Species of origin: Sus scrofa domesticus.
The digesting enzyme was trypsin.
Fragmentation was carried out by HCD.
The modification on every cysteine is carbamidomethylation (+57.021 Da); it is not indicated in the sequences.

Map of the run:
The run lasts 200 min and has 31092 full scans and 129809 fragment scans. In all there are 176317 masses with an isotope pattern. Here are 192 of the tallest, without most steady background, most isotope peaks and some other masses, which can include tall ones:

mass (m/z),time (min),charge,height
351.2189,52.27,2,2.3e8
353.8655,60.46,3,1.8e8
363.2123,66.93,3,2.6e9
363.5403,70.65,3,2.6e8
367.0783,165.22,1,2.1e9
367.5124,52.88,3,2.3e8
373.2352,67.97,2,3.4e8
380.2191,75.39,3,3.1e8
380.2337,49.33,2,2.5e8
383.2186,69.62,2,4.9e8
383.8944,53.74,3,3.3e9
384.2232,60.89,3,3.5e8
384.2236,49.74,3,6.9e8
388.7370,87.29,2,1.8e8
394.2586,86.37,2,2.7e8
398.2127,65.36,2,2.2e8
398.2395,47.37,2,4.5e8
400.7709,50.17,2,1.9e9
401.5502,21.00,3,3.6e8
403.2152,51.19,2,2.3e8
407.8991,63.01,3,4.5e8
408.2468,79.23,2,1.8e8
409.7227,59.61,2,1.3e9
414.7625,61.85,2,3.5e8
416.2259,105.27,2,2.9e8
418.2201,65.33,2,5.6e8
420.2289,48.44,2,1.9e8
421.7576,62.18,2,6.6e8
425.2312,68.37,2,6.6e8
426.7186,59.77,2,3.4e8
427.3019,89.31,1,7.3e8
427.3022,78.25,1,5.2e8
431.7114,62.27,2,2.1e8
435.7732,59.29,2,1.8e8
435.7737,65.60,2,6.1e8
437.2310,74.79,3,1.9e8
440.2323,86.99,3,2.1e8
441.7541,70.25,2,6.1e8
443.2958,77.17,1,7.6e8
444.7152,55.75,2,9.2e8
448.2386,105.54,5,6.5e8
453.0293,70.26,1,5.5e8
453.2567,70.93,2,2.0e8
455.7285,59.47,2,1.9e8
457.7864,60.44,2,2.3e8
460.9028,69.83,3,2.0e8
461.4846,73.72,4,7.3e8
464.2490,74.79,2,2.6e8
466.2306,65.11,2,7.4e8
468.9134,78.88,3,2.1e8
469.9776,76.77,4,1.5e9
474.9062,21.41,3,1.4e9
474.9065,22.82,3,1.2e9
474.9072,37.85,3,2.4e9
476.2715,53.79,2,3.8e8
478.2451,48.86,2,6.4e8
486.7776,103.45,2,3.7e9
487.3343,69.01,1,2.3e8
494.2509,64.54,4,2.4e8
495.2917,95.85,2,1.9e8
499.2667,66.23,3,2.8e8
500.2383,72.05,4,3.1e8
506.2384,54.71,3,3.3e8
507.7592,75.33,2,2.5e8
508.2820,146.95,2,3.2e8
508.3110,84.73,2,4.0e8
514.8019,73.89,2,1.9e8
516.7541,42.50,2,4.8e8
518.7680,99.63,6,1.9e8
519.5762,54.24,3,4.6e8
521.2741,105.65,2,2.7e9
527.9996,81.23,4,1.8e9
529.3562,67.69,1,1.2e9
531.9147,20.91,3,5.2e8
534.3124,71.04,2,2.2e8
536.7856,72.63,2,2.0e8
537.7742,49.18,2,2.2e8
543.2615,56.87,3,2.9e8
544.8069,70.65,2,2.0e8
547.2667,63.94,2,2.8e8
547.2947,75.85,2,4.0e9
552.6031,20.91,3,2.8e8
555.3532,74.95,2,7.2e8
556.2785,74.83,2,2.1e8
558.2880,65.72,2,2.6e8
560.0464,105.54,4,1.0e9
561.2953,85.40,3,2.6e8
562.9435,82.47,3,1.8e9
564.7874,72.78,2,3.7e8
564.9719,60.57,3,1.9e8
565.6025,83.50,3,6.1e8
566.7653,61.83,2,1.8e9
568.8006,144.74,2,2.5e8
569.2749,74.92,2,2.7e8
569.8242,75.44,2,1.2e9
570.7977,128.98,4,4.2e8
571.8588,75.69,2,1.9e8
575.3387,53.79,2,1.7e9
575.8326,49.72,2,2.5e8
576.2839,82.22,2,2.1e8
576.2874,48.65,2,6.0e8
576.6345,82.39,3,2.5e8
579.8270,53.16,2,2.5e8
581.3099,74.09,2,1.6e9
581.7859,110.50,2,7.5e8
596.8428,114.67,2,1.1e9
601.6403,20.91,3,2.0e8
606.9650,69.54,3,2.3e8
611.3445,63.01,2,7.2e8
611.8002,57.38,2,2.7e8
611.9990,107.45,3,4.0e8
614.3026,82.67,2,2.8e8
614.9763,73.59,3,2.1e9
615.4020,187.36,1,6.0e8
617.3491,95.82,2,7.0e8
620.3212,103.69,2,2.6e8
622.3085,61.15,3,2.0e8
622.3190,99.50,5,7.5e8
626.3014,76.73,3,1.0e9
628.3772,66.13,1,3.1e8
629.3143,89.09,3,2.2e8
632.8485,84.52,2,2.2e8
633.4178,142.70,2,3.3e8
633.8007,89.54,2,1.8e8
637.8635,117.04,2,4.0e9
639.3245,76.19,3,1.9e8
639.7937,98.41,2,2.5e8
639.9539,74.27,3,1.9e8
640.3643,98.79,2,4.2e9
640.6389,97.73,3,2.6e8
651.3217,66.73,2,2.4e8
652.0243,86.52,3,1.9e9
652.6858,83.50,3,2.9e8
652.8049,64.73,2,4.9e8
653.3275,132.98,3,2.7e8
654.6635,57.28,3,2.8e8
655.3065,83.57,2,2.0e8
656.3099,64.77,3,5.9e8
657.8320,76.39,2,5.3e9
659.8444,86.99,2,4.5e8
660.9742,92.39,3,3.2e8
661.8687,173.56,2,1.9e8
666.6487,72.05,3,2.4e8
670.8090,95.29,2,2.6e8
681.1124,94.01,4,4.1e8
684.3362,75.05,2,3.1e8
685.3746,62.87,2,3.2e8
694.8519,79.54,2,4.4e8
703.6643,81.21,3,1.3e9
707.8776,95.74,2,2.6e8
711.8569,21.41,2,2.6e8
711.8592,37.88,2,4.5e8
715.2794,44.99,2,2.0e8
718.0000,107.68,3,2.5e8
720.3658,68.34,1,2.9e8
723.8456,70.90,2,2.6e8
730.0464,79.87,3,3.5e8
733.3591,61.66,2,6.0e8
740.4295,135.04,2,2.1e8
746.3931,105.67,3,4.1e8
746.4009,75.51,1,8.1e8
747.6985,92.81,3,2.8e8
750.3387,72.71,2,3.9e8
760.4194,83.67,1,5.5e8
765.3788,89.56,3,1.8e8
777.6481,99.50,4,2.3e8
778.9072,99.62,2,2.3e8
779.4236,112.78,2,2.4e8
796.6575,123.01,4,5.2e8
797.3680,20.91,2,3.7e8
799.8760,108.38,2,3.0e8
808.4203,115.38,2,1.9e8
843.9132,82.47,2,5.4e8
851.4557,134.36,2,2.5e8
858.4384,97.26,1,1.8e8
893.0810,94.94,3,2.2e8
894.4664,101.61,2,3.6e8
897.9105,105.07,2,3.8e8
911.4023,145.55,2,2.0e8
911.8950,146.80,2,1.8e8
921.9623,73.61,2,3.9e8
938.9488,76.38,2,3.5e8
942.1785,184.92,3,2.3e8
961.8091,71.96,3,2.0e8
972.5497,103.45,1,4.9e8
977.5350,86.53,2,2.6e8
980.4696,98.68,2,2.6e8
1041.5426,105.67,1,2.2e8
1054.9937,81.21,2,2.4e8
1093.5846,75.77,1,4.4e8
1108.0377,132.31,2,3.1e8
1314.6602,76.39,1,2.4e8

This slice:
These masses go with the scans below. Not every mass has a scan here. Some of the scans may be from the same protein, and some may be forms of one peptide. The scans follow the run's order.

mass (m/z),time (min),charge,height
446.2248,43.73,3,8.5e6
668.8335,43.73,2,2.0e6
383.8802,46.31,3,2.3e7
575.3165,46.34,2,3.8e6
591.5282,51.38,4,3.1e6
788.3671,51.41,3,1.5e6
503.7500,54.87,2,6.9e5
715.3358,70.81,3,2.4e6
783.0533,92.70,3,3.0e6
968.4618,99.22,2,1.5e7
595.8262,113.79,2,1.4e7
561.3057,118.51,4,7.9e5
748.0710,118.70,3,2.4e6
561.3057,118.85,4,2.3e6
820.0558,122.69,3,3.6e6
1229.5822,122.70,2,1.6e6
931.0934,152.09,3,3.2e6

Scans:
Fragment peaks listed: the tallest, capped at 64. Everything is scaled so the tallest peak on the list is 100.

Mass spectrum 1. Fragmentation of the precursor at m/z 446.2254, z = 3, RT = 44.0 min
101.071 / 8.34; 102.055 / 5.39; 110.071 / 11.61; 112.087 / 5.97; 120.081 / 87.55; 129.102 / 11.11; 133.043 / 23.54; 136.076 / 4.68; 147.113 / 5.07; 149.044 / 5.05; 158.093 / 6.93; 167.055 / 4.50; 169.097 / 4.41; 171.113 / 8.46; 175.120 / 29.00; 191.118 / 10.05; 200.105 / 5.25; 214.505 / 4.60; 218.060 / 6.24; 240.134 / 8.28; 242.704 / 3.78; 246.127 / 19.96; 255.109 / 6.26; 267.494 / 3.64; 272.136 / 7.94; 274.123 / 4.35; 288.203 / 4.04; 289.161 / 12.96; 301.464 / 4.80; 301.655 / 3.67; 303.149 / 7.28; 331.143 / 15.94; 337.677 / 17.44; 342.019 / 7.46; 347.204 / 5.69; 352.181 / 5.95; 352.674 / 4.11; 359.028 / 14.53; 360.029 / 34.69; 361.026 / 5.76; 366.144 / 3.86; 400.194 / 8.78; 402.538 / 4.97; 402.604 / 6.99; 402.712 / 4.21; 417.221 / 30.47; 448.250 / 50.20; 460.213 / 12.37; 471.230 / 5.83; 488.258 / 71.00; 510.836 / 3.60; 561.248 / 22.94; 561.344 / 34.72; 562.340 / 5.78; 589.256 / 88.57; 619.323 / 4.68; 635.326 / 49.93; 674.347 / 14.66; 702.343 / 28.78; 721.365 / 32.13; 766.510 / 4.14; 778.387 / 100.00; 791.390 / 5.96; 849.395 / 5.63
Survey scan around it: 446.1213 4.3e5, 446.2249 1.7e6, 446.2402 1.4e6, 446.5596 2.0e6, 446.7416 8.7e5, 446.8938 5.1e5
Proposed peptide: SSREEIFAQNR
Estimated confidence: 99%
Competing matches: none close
Explained peaks:
- 175.120: y1
- 289.161: y2
- 417.221: y3
- 488.258: y4
- 635.326: y5
- 460.213: b4
- 589.256: b5
- 702.343: b6
- 158.093: y1-NH3
- 272.136: y2-NH3
- 400.194: y3-NH3
- 471.230: y4-NH3
- 674.347: a6
- 200.105: int(AQ)
- 101.071: imm. Q
- 102.055: imm. E
- 112.087: imm. R-NH3
- 120.081: imm. F

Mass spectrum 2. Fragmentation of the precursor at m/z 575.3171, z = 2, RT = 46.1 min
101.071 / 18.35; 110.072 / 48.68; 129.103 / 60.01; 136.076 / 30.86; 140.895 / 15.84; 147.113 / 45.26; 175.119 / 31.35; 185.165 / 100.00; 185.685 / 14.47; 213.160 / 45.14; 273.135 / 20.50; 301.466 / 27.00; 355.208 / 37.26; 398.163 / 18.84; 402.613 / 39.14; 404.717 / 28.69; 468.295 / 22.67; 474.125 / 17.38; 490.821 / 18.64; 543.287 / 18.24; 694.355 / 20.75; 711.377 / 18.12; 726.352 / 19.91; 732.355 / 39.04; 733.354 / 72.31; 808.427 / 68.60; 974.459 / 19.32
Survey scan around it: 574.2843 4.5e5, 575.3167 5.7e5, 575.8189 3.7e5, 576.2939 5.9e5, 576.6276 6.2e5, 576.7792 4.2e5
Proposed peptide: VIEPQDIHAK
Estimated confidence: 99%
Competing matches: none close
Explained peaks:
- 147.113: y1
- 355.208: y3
- 468.295: y4
- 711.377: y6
- 808.427: y7
- 404.717: y7²⁺
- 213.160: b2
- 129.103: y1-H2O
- 694.355: y6-NH3
- 185.165: a2
- 101.071: imm. Q
- 110.072: imm. H

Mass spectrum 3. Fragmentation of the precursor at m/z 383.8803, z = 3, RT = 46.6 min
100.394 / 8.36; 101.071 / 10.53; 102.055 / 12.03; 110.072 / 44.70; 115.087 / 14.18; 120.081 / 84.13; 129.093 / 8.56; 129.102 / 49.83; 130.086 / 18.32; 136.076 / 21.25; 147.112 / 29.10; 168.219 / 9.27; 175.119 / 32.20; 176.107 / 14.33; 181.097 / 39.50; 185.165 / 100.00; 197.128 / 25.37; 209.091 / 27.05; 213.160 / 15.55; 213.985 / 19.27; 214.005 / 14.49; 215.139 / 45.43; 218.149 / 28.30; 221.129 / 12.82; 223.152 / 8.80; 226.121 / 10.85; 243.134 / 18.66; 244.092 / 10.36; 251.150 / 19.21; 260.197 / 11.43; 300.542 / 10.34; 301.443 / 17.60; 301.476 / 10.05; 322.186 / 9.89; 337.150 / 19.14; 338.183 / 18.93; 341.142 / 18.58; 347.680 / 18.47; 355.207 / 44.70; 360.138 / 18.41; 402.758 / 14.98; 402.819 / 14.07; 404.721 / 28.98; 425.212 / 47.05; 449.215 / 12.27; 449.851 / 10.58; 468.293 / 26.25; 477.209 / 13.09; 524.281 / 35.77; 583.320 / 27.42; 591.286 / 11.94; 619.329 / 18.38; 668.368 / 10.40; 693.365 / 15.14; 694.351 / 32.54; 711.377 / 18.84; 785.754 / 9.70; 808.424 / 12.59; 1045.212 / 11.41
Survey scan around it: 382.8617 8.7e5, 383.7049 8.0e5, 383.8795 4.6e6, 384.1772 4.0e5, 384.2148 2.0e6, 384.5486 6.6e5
Same neutral mass as scan 2, at another charge. Shared peaks include scan 2's b2, y1, y3, y4, y6, y7 and y7²⁺.
Proposed peptide: VIEPQDIHAK
Estimated confidence: 99%
Competing matches: none close
Explained peaks:
- 147.112: y1
- 218.149: y2
- 355.207: y3
- 468.293: y4
- 583.320: y5
- 711.377: y6
- 808.424: y7
- 404.721: y7²⁺
- 213.160: b2
- 129.102: y1-H2O
- 130.086: y1-NH3
- 338.183: y3-NH3
- 693.365: y6-H2O
- 694.351: y6-NH3
- 347.680: y6-NH3²⁺
- 185.165: a2
- 322.186: int(IHA)
- 591.286: int(PQDIH)
- 101.071: imm. Q
- 102.055: imm. E
- 110.072: imm. H

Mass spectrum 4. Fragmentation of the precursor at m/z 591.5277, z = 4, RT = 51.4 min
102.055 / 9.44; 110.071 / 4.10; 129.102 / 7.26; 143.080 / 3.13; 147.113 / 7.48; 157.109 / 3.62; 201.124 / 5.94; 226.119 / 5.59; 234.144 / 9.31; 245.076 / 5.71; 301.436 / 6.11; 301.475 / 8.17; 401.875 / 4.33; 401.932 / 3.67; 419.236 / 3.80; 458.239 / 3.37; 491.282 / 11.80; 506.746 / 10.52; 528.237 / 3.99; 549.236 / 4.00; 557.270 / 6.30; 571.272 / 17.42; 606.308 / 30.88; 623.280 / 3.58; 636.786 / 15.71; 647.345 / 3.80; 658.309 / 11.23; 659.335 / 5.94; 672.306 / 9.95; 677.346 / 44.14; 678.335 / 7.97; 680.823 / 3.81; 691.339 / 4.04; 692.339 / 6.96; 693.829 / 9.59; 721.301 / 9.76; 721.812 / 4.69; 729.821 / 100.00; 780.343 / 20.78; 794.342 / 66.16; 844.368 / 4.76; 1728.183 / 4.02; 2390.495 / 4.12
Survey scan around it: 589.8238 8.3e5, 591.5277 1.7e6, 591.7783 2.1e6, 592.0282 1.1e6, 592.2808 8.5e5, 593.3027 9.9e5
Proposed peptide: RQAQQERDEMADEVAN(deam)GSLSK
Estimated confidence: 90%
Competing matches: none close
Explained peaks:
- 147.113: y1
- 234.144: y2
- 491.282: y5
- 606.308: y6
- 677.346: y7
- 506.746: b8²⁺
- 571.272: b9²⁺
- 636.786: b10²⁺
- 672.306: b11²⁺
- 729.821: b12²⁺
- 794.342: b13²⁺
- 129.102: y1-H2O
- 659.335: y7-H2O
- 721.301: b12-NH3²⁺
- 201.124: int(SL)
- 245.076: int(DE)
- 102.055: imm. E

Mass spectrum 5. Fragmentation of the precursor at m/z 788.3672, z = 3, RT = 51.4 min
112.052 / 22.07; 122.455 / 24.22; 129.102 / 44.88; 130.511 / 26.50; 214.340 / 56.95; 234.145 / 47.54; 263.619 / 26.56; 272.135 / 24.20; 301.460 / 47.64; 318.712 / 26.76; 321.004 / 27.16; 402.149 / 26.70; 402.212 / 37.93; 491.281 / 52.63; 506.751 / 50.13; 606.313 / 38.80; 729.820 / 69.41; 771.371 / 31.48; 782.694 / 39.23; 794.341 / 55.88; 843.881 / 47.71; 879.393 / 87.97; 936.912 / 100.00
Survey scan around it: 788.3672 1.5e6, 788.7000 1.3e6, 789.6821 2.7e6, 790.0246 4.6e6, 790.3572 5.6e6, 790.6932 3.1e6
The same neutral mass as scan 4, in a different charge state and at about the same time. The peaks in common include that scan's b8²⁺, b12²⁺, b13²⁺, y2, y5 and y6.
Proposed peptide: RQAQQERDEMADEVAN(deam)GSLSK
Estimated confidence: 90%
Competing matches: none close
Explained peaks:
- 234.145: y2
- 491.281: y5
- 606.313: y6
- 506.751: b8²⁺
- 729.820: b12²⁺
- 794.341: b13²⁺
- 843.881: b14²⁺
- 879.393: b15²⁺
- 936.912: b16²⁺
- 129.102: y1-H2O
- 782.694: parent-NH3³⁺
- 272.135: int(RD)

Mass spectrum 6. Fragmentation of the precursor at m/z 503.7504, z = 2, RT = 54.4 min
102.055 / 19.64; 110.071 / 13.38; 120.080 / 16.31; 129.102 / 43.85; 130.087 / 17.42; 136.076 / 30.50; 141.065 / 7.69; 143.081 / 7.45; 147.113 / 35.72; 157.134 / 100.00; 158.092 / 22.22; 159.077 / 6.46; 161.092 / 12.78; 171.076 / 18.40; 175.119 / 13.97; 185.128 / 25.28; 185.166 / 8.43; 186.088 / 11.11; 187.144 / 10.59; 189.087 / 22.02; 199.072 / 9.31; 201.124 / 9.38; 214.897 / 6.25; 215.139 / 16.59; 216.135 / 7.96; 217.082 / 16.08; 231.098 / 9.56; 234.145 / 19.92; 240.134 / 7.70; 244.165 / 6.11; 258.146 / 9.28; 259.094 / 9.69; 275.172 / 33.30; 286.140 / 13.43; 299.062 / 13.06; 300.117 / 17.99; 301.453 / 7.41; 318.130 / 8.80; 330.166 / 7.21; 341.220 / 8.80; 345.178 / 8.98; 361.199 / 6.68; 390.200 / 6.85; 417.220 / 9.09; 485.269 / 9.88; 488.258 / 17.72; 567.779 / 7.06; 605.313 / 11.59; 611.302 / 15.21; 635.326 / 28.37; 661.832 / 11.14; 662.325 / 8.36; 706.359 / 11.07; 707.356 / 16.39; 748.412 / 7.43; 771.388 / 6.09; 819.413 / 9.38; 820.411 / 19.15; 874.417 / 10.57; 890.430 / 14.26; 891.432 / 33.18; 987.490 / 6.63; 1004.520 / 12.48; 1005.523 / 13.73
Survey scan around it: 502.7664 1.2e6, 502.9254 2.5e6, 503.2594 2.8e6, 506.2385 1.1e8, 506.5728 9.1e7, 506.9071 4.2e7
Compared with scan 1, this peptide measures about 330.17 Da lighter. Recurring here: scan 1's y1, y3, y4 and y5. Shifted by that mass: that scan's b5 to 259.094 (b2 here).
Proposed peptide: EEIFAQNR
Estimated confidence: 99%
Competing matches: none close
Explained peaks:
- 175.119: y1
- 417.220: y3
- 488.258: y4
- 635.326: y5
- 748.412: y6
- 259.094: b2
- 158.092: y1-NH3
- 102.055: a1
- 231.098: a2
- 120.080: imm. F

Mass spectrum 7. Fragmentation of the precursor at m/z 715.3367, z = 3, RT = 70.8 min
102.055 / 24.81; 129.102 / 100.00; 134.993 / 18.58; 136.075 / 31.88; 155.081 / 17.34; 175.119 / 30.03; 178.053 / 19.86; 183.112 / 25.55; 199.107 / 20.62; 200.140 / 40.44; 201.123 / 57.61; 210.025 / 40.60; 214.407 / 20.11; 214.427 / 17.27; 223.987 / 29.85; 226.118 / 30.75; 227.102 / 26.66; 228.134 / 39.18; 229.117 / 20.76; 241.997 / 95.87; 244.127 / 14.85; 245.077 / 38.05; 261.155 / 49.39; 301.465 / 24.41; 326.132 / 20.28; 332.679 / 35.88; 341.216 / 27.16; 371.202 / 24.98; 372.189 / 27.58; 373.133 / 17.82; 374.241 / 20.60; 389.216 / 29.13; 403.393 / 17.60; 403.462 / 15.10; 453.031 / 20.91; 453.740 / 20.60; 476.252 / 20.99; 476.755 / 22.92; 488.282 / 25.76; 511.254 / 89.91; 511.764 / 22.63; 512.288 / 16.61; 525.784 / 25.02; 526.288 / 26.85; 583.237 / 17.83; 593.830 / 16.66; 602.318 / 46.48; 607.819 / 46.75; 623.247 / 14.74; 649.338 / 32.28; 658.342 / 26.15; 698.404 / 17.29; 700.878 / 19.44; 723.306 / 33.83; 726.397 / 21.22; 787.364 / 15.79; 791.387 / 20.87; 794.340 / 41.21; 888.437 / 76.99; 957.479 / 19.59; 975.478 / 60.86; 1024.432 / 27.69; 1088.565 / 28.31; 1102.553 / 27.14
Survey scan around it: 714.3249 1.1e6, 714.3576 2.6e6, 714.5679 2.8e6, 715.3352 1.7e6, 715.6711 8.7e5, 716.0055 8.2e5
Proposed peptide: RLQHELEDVTEASESMNR
Estimated confidence: 90%
Competing matches: none close
Explained peaks:
- 175.119: y1
- 723.306: y6
- 794.340: y7
- 1024.432: y9
- 332.679: b5²⁺
- 389.216: b6²⁺
- 453.740: b7²⁺
- 511.254: b8²⁺
- 1102.553: b9-H2O
- 102.055: imm. E

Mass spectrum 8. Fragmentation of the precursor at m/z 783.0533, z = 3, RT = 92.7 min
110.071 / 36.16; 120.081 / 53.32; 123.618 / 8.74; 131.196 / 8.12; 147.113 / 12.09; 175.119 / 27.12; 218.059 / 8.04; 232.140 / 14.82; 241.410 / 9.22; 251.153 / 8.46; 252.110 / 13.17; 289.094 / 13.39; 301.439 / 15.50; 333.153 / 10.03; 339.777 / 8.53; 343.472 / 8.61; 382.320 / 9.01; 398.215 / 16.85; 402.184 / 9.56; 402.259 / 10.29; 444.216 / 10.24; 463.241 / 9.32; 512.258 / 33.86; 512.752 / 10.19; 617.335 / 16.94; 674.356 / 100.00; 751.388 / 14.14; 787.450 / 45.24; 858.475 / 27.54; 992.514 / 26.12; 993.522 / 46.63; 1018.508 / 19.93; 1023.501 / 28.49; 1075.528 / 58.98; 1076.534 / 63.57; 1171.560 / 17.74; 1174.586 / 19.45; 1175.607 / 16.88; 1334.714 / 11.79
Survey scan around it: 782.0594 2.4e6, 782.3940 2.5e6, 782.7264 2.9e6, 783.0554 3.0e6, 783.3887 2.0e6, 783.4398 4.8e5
Proposed peptide: FLHNPAASQ(deam)GFVGCALGSNIQR via the M+2 peak
Estimated confidence: 70%
Competing matches: FLHNPAASQGFVGCALGSNIQR via the M+3 peak 15%
A deamidated peptide is hard to tell from a heavier isotope of the unmodified one.
Explained peaks under the best match:
- 175.119: y1
- 617.335: y5
- 674.356: y6
- 787.450: y7
- 858.475: y8
- 1018.508: y9
- 1075.528: y10
- 1174.586: y11
- 398.215: b3
- 512.258: b4
- 751.388: b7
- 512.752: b10²⁺
- 1171.560: b11
- 218.059: int(GC)
- 252.110: int(HN)
- 289.094: int(GCA)
- 110.071: imm. H
- 120.081: imm. F
- 1076.534: y10 13C

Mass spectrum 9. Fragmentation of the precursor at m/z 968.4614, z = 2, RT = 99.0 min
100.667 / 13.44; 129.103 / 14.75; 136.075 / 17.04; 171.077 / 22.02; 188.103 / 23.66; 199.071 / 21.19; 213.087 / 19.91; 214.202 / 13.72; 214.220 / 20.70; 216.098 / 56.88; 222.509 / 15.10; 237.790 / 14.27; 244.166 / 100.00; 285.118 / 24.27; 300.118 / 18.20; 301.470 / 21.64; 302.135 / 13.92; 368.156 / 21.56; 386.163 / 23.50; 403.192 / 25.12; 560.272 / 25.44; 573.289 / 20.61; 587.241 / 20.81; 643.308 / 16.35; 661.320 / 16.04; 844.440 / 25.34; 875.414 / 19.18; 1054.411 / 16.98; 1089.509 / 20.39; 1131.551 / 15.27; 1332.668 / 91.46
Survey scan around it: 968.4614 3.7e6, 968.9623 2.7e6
Proposed peptide: NTSTEAPDYLATVDVDPK
Estimated confidence: 90%
Competing matches: none close
Explained peaks:
- 244.166: y2
- 573.289: y5
- 844.440: y8
- 1332.668: y12
- 216.098: b2
- 129.103: y1-H2O
- 199.071: b2-NH3
- 285.118: b3-H2O
- 386.163: b4-H2O
- 188.103: a2
- 213.087: int(PD)
- 302.135: int(TEA)
- 560.272: int(PDYLA)
- 661.320: int(PDYLAT)
- 136.075: imm. Y

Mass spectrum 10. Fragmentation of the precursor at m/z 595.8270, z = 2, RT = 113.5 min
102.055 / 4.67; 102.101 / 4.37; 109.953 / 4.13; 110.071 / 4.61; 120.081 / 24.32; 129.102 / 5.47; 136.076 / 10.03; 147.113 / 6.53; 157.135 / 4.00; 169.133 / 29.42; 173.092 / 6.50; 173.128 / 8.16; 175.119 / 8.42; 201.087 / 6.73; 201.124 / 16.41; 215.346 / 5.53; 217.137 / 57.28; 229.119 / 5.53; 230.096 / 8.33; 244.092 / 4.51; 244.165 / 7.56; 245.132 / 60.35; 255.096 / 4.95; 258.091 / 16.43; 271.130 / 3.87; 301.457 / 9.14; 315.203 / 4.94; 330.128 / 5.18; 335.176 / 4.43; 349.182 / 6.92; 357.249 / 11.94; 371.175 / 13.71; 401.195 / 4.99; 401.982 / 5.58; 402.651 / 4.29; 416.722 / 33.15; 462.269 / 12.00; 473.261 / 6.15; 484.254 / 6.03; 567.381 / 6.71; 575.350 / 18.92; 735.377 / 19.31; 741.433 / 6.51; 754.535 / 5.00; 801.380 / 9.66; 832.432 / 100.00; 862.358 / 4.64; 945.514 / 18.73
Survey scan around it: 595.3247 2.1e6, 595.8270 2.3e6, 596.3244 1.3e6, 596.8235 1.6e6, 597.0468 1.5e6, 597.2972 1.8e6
Proposed peptide: LMLPCLISSR via the M+1 peak
Estimated confidence: 99%
Competing matches: none close
Explained peaks:
- 175.119: y1
- 349.182: y3
- 462.269: y4
- 575.350: y5
- 735.377: y6
- 832.432: y7
- 416.722: y7²⁺
- 945.514: y8
- 473.261: y8²⁺
- 245.132: b2
- 217.137: a2
- 173.128: int(IS-CO)
- 201.124: int(IS)
- 230.096: int(PC-CO)
- 258.091: int(PC)
- 371.175: int(LPC)
- 484.254: int(LPCL)

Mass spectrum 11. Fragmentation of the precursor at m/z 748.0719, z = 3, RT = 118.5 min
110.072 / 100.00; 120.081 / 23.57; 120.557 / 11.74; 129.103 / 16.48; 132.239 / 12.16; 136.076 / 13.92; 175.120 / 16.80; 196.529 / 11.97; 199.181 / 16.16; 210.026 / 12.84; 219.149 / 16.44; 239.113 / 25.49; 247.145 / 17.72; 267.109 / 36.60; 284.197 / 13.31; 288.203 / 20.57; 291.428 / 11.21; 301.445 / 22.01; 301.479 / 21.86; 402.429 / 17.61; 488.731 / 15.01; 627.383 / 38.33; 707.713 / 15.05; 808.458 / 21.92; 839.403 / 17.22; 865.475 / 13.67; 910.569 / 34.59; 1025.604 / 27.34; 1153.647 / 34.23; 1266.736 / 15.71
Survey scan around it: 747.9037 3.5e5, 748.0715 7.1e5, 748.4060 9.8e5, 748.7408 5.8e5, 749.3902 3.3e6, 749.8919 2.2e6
Proposed peptide: HEMVQTLHLQDGLIPLEIR
Estimated confidence: 99%
Competing matches: none close
Explained peaks:
- 175.120: y1
- 288.203: y2
- 627.383: y5
- 910.569: y8
- 1025.604: y9
- 1153.647: y10
- 1266.736: y11
- 267.109: b2
- 839.403: b7
- 488.731: b8²⁺
- 239.113: a2
- 284.197: int(GLI)
- 110.072: imm. H

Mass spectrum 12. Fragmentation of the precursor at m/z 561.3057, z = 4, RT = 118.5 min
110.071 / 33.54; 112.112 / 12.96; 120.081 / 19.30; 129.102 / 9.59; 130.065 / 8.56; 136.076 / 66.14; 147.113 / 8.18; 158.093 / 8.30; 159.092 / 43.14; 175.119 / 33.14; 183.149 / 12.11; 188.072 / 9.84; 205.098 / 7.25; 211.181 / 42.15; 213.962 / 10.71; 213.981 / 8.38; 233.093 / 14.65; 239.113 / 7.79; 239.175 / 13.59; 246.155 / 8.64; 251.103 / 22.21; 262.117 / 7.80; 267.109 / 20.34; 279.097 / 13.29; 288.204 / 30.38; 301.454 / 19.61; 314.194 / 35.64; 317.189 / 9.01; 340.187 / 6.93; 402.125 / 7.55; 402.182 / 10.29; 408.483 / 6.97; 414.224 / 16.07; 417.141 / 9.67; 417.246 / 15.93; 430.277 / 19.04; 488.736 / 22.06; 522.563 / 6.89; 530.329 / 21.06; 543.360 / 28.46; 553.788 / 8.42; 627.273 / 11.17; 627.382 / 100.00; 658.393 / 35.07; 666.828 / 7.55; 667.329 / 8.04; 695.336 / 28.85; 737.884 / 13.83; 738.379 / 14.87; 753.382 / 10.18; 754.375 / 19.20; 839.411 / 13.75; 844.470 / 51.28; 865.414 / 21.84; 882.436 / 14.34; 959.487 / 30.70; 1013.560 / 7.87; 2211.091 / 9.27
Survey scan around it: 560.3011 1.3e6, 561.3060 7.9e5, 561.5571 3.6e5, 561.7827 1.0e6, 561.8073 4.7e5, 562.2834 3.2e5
Same neutral mass as scan 11, in a different charge state and at about the same time. Shared peaks include scan 11's b2, b7, b8²⁺, y1, y2 and y5.
Proposed peptide: HEMVQTLHLQDGLIPLEIR
Estimated confidence: 99%
Competing matches: none close
Explained peaks:
- 175.119: y1
- 288.204: y2
- 417.246: y3
- 530.329: y4
- 627.382: y5
- 314.194: y5²⁺
- 267.109: b2
- 839.411: b7
- 488.736: b8²⁺
- 666.828: b11²⁺
- 695.336: b12²⁺
- 158.093: y1-NH3
- 239.113: a2
- 340.187: int(PLE)
- 110.071: imm. H
- 667.329: b11²⁺ 13C
Probably co-isolated: YDWDLLAAR, charge 2, m/z 561.78; its peaks: y2 246.155, b2 279.097, y4 430.277, y5 543.360, y6 658.393, y7 844.470

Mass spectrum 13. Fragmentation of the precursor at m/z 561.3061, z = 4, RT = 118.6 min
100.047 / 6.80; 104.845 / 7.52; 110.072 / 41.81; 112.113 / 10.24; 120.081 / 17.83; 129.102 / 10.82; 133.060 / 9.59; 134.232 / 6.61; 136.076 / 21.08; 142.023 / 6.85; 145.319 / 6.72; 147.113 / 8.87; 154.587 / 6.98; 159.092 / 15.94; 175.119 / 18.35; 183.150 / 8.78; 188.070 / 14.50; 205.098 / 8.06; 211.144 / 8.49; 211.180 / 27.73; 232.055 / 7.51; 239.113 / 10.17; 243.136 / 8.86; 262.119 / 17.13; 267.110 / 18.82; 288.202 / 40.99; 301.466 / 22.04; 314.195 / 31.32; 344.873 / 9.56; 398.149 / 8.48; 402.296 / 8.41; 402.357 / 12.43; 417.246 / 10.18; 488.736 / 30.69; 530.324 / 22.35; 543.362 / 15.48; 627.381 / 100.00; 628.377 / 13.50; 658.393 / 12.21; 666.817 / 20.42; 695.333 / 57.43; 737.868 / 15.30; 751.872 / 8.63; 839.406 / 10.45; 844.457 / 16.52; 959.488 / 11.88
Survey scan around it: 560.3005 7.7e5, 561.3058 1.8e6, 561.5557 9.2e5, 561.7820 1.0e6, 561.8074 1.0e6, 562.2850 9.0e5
Same neutral mass as scan 11, at another charge and at about the same time. The peaks in common include that scan's b2, b7, b8²⁺, y1, y2 and y5.
Proposed peptide: HEMVQTLHLQDGLIPLEIR
Estimated confidence: 99%
Competing matches: none close
Explained peaks:
- 175.119: y1
- 288.202: y2
- 417.246: y3
- 530.324: y4
- 627.381: y5
- 314.195: y5²⁺
- 267.110: b2
- 398.149: b3
- 839.406: b7
- 488.736: b8²⁺
- 666.817: b11²⁺
- 695.333: b12²⁺
- 751.872: b13²⁺
- 239.113: a2
- 183.150: int(IP-CO)
- 211.144: int(IP)
- 243.136: int(LE)
- 110.072: imm. H

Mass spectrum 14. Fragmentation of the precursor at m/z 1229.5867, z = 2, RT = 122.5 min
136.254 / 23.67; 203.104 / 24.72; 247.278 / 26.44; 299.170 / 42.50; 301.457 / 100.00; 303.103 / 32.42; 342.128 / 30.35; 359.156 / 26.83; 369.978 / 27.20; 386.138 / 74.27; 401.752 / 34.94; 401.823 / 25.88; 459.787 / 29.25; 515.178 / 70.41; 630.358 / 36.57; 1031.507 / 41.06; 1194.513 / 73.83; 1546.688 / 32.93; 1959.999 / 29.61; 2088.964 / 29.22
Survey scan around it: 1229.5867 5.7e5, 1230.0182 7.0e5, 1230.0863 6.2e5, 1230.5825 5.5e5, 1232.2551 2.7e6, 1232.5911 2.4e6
Proposed peptide: LGQLEEELEEEQSNAELLNDR
Estimated confidence: 60%
Competing matches: none close
Explained peaks:
- 630.358: y5
- 1031.507: y9
- 1546.688: y13
- 299.170: b3

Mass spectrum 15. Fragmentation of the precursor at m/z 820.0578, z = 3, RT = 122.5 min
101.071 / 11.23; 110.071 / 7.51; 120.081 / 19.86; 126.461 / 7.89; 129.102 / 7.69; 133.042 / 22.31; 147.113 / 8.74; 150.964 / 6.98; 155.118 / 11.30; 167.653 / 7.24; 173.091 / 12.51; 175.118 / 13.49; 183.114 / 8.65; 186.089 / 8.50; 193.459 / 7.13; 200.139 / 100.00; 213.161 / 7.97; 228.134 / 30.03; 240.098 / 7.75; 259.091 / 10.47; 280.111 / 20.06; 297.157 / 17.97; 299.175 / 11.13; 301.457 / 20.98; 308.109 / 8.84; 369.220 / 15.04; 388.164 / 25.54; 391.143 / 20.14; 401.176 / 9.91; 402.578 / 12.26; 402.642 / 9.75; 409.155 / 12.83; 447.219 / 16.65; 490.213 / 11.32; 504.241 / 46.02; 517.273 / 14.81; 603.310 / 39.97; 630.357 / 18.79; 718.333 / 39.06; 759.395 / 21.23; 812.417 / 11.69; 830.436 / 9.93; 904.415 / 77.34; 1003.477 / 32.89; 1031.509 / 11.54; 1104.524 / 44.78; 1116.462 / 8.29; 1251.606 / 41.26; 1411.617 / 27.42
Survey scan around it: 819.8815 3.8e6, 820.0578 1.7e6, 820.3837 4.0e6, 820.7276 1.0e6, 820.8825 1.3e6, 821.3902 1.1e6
Proposed peptide: LGQLEEELEEEQSNAELLNDR
Estimated confidence: 90%
Competing matches: none close
Explained peaks:
- 175.118: y1
- 517.273: y4
- 630.357: y5
- 759.395: y6
- 830.436: y7
- 1031.509: y9
- 101.071: imm. Q

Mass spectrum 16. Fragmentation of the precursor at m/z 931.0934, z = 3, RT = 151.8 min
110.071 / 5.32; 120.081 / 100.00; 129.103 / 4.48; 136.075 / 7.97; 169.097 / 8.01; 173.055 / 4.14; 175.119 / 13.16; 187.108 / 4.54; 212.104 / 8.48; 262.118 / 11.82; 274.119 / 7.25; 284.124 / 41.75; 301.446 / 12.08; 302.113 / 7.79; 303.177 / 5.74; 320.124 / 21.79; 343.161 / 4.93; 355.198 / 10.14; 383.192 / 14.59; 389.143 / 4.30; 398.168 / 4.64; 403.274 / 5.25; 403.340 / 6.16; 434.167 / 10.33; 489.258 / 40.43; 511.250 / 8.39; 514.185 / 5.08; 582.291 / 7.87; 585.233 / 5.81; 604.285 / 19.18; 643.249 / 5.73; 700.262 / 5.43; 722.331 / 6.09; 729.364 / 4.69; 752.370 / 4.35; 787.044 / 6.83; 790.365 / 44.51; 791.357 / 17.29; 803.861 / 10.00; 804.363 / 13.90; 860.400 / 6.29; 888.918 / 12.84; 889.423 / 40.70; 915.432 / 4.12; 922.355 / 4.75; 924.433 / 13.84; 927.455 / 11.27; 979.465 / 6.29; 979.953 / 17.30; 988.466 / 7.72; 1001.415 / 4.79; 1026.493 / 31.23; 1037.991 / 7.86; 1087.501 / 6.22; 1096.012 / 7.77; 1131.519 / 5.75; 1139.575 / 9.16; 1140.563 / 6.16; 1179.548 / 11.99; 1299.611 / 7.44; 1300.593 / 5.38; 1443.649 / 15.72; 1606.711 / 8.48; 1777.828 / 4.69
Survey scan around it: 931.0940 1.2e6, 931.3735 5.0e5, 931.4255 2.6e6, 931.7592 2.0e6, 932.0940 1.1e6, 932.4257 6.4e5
Proposed peptide: DGFNPADVQAGLYGSCLHVWDWQR
Estimated confidence: 99%
Competing matches: none close
Explained peaks:
- 175.119: y1
- 303.177: y2
- 489.258: y3
- 604.285: y4
- 790.365: y5
- 889.423: y6
- 1026.493: y7
- 1139.575: y8
- 1299.611: y9
- 1443.649: y11
- 722.331: y11²⁺
- 1606.711: y12
- 803.861: y12²⁺
- 860.400: y13²⁺
- 888.918: y14²⁺
- 924.433: y15²⁺
- 988.466: y16²⁺
- 1037.991: y17²⁺
- 1179.548: y20²⁺
- 173.055: b2
- 320.124: b3
- 434.167: b4
- 915.432: y15-H2O²⁺
- 979.465: y16-H2O²⁺
- 979.953: y16-NH3²⁺
- 302.113: b3-H2O
- 514.185: b5-NH3
- 585.233: b6-NH3
- 700.262: b7-NH3
- 1300.593: b23-NH3²⁺
- 169.097: int(PA)
- 212.104: int(NP)
- 262.118: int(FN)
- 274.119: int(CL)
- 284.124: int(PAD)
- 343.161: int(DVQ)
- 383.192: int(PADV)
- 398.168: int(NPAD)
- 511.250: int(PADVQ)
- 582.291: int(PADVQA)
- 110.071: imm. H
- 120.081: imm. F
- 136.075: imm. Y
- 804.363: y12²⁺ 13C

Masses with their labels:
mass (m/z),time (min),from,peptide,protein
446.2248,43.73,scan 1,SSREEIFAQNR,Myosin-9 (A0A480TAH1)
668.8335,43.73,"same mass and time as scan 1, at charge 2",SSREEIFAQNR,Myosin-9 (A0A480TAH1)
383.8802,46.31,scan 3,VIEPQDIHAK,SELENBP1
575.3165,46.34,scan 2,VIEPQDIHAK,SELENBP1
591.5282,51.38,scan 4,RQAQQERDEMADEVAN(deam)GSLSK,Myosin-9 (A0A480TAH1)
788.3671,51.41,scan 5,RQAQQERDEMADEVAN(deam)GSLSK,Myosin-9 (A0A480TAH1)
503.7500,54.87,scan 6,EEIFAQNR,Myosin-9 (A0A480TAH1)
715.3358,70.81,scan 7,RLQHELEDVTEASESMNR,Myosin-9 (A0A480TAH1)
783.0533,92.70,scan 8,FLHNPAASQ(deam)GFVGCALGSNIQR via the M+2 peak (uncertain),SELENBP1
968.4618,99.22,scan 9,NTSTEAPDYLATVDVDPK,SELENBP1
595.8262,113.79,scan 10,LMLPCLISSR via the M+1 peak,SELENBP1
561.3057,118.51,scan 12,HEMVQTLHLQDGLIPLEIR,SELENBP1
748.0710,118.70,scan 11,HEMVQTLHLQDGLIPLEIR,SELENBP1
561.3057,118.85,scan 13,HEMVQTLHLQDGLIPLEIR,SELENBP1
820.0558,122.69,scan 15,LGQLEEELEEEQSNAELLNDR,Myosin-9 (A0A480TAH1)
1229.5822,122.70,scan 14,LGQLEEELEEEQSNAELLNDR (uncertain),"Myosin-9 (A0A480TAH1), if the peptide is right"
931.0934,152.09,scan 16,DGFNPADVQAGLYGSCLHVWDWQR,SELENBP1

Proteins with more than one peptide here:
- Scans 1, 4, 5, 6, 7 and 15: 5 peptides of Myosin-9 (A0A480TAH1). These scans cover residues 1659-1669, 1697-1717, 1731-1751 and 1895-1912 of its 1974 residues. Scan 14 may belong here too.
- Scans 2, 3, 8, 9, 10, 11, 12, 13 and 16: 6 peptides of Methanethiol oxidase (SELENBP1, A0A8D1G709). These scans cover residues 44-61, 103-112, 130-139 and 221-285 of its 513 residues.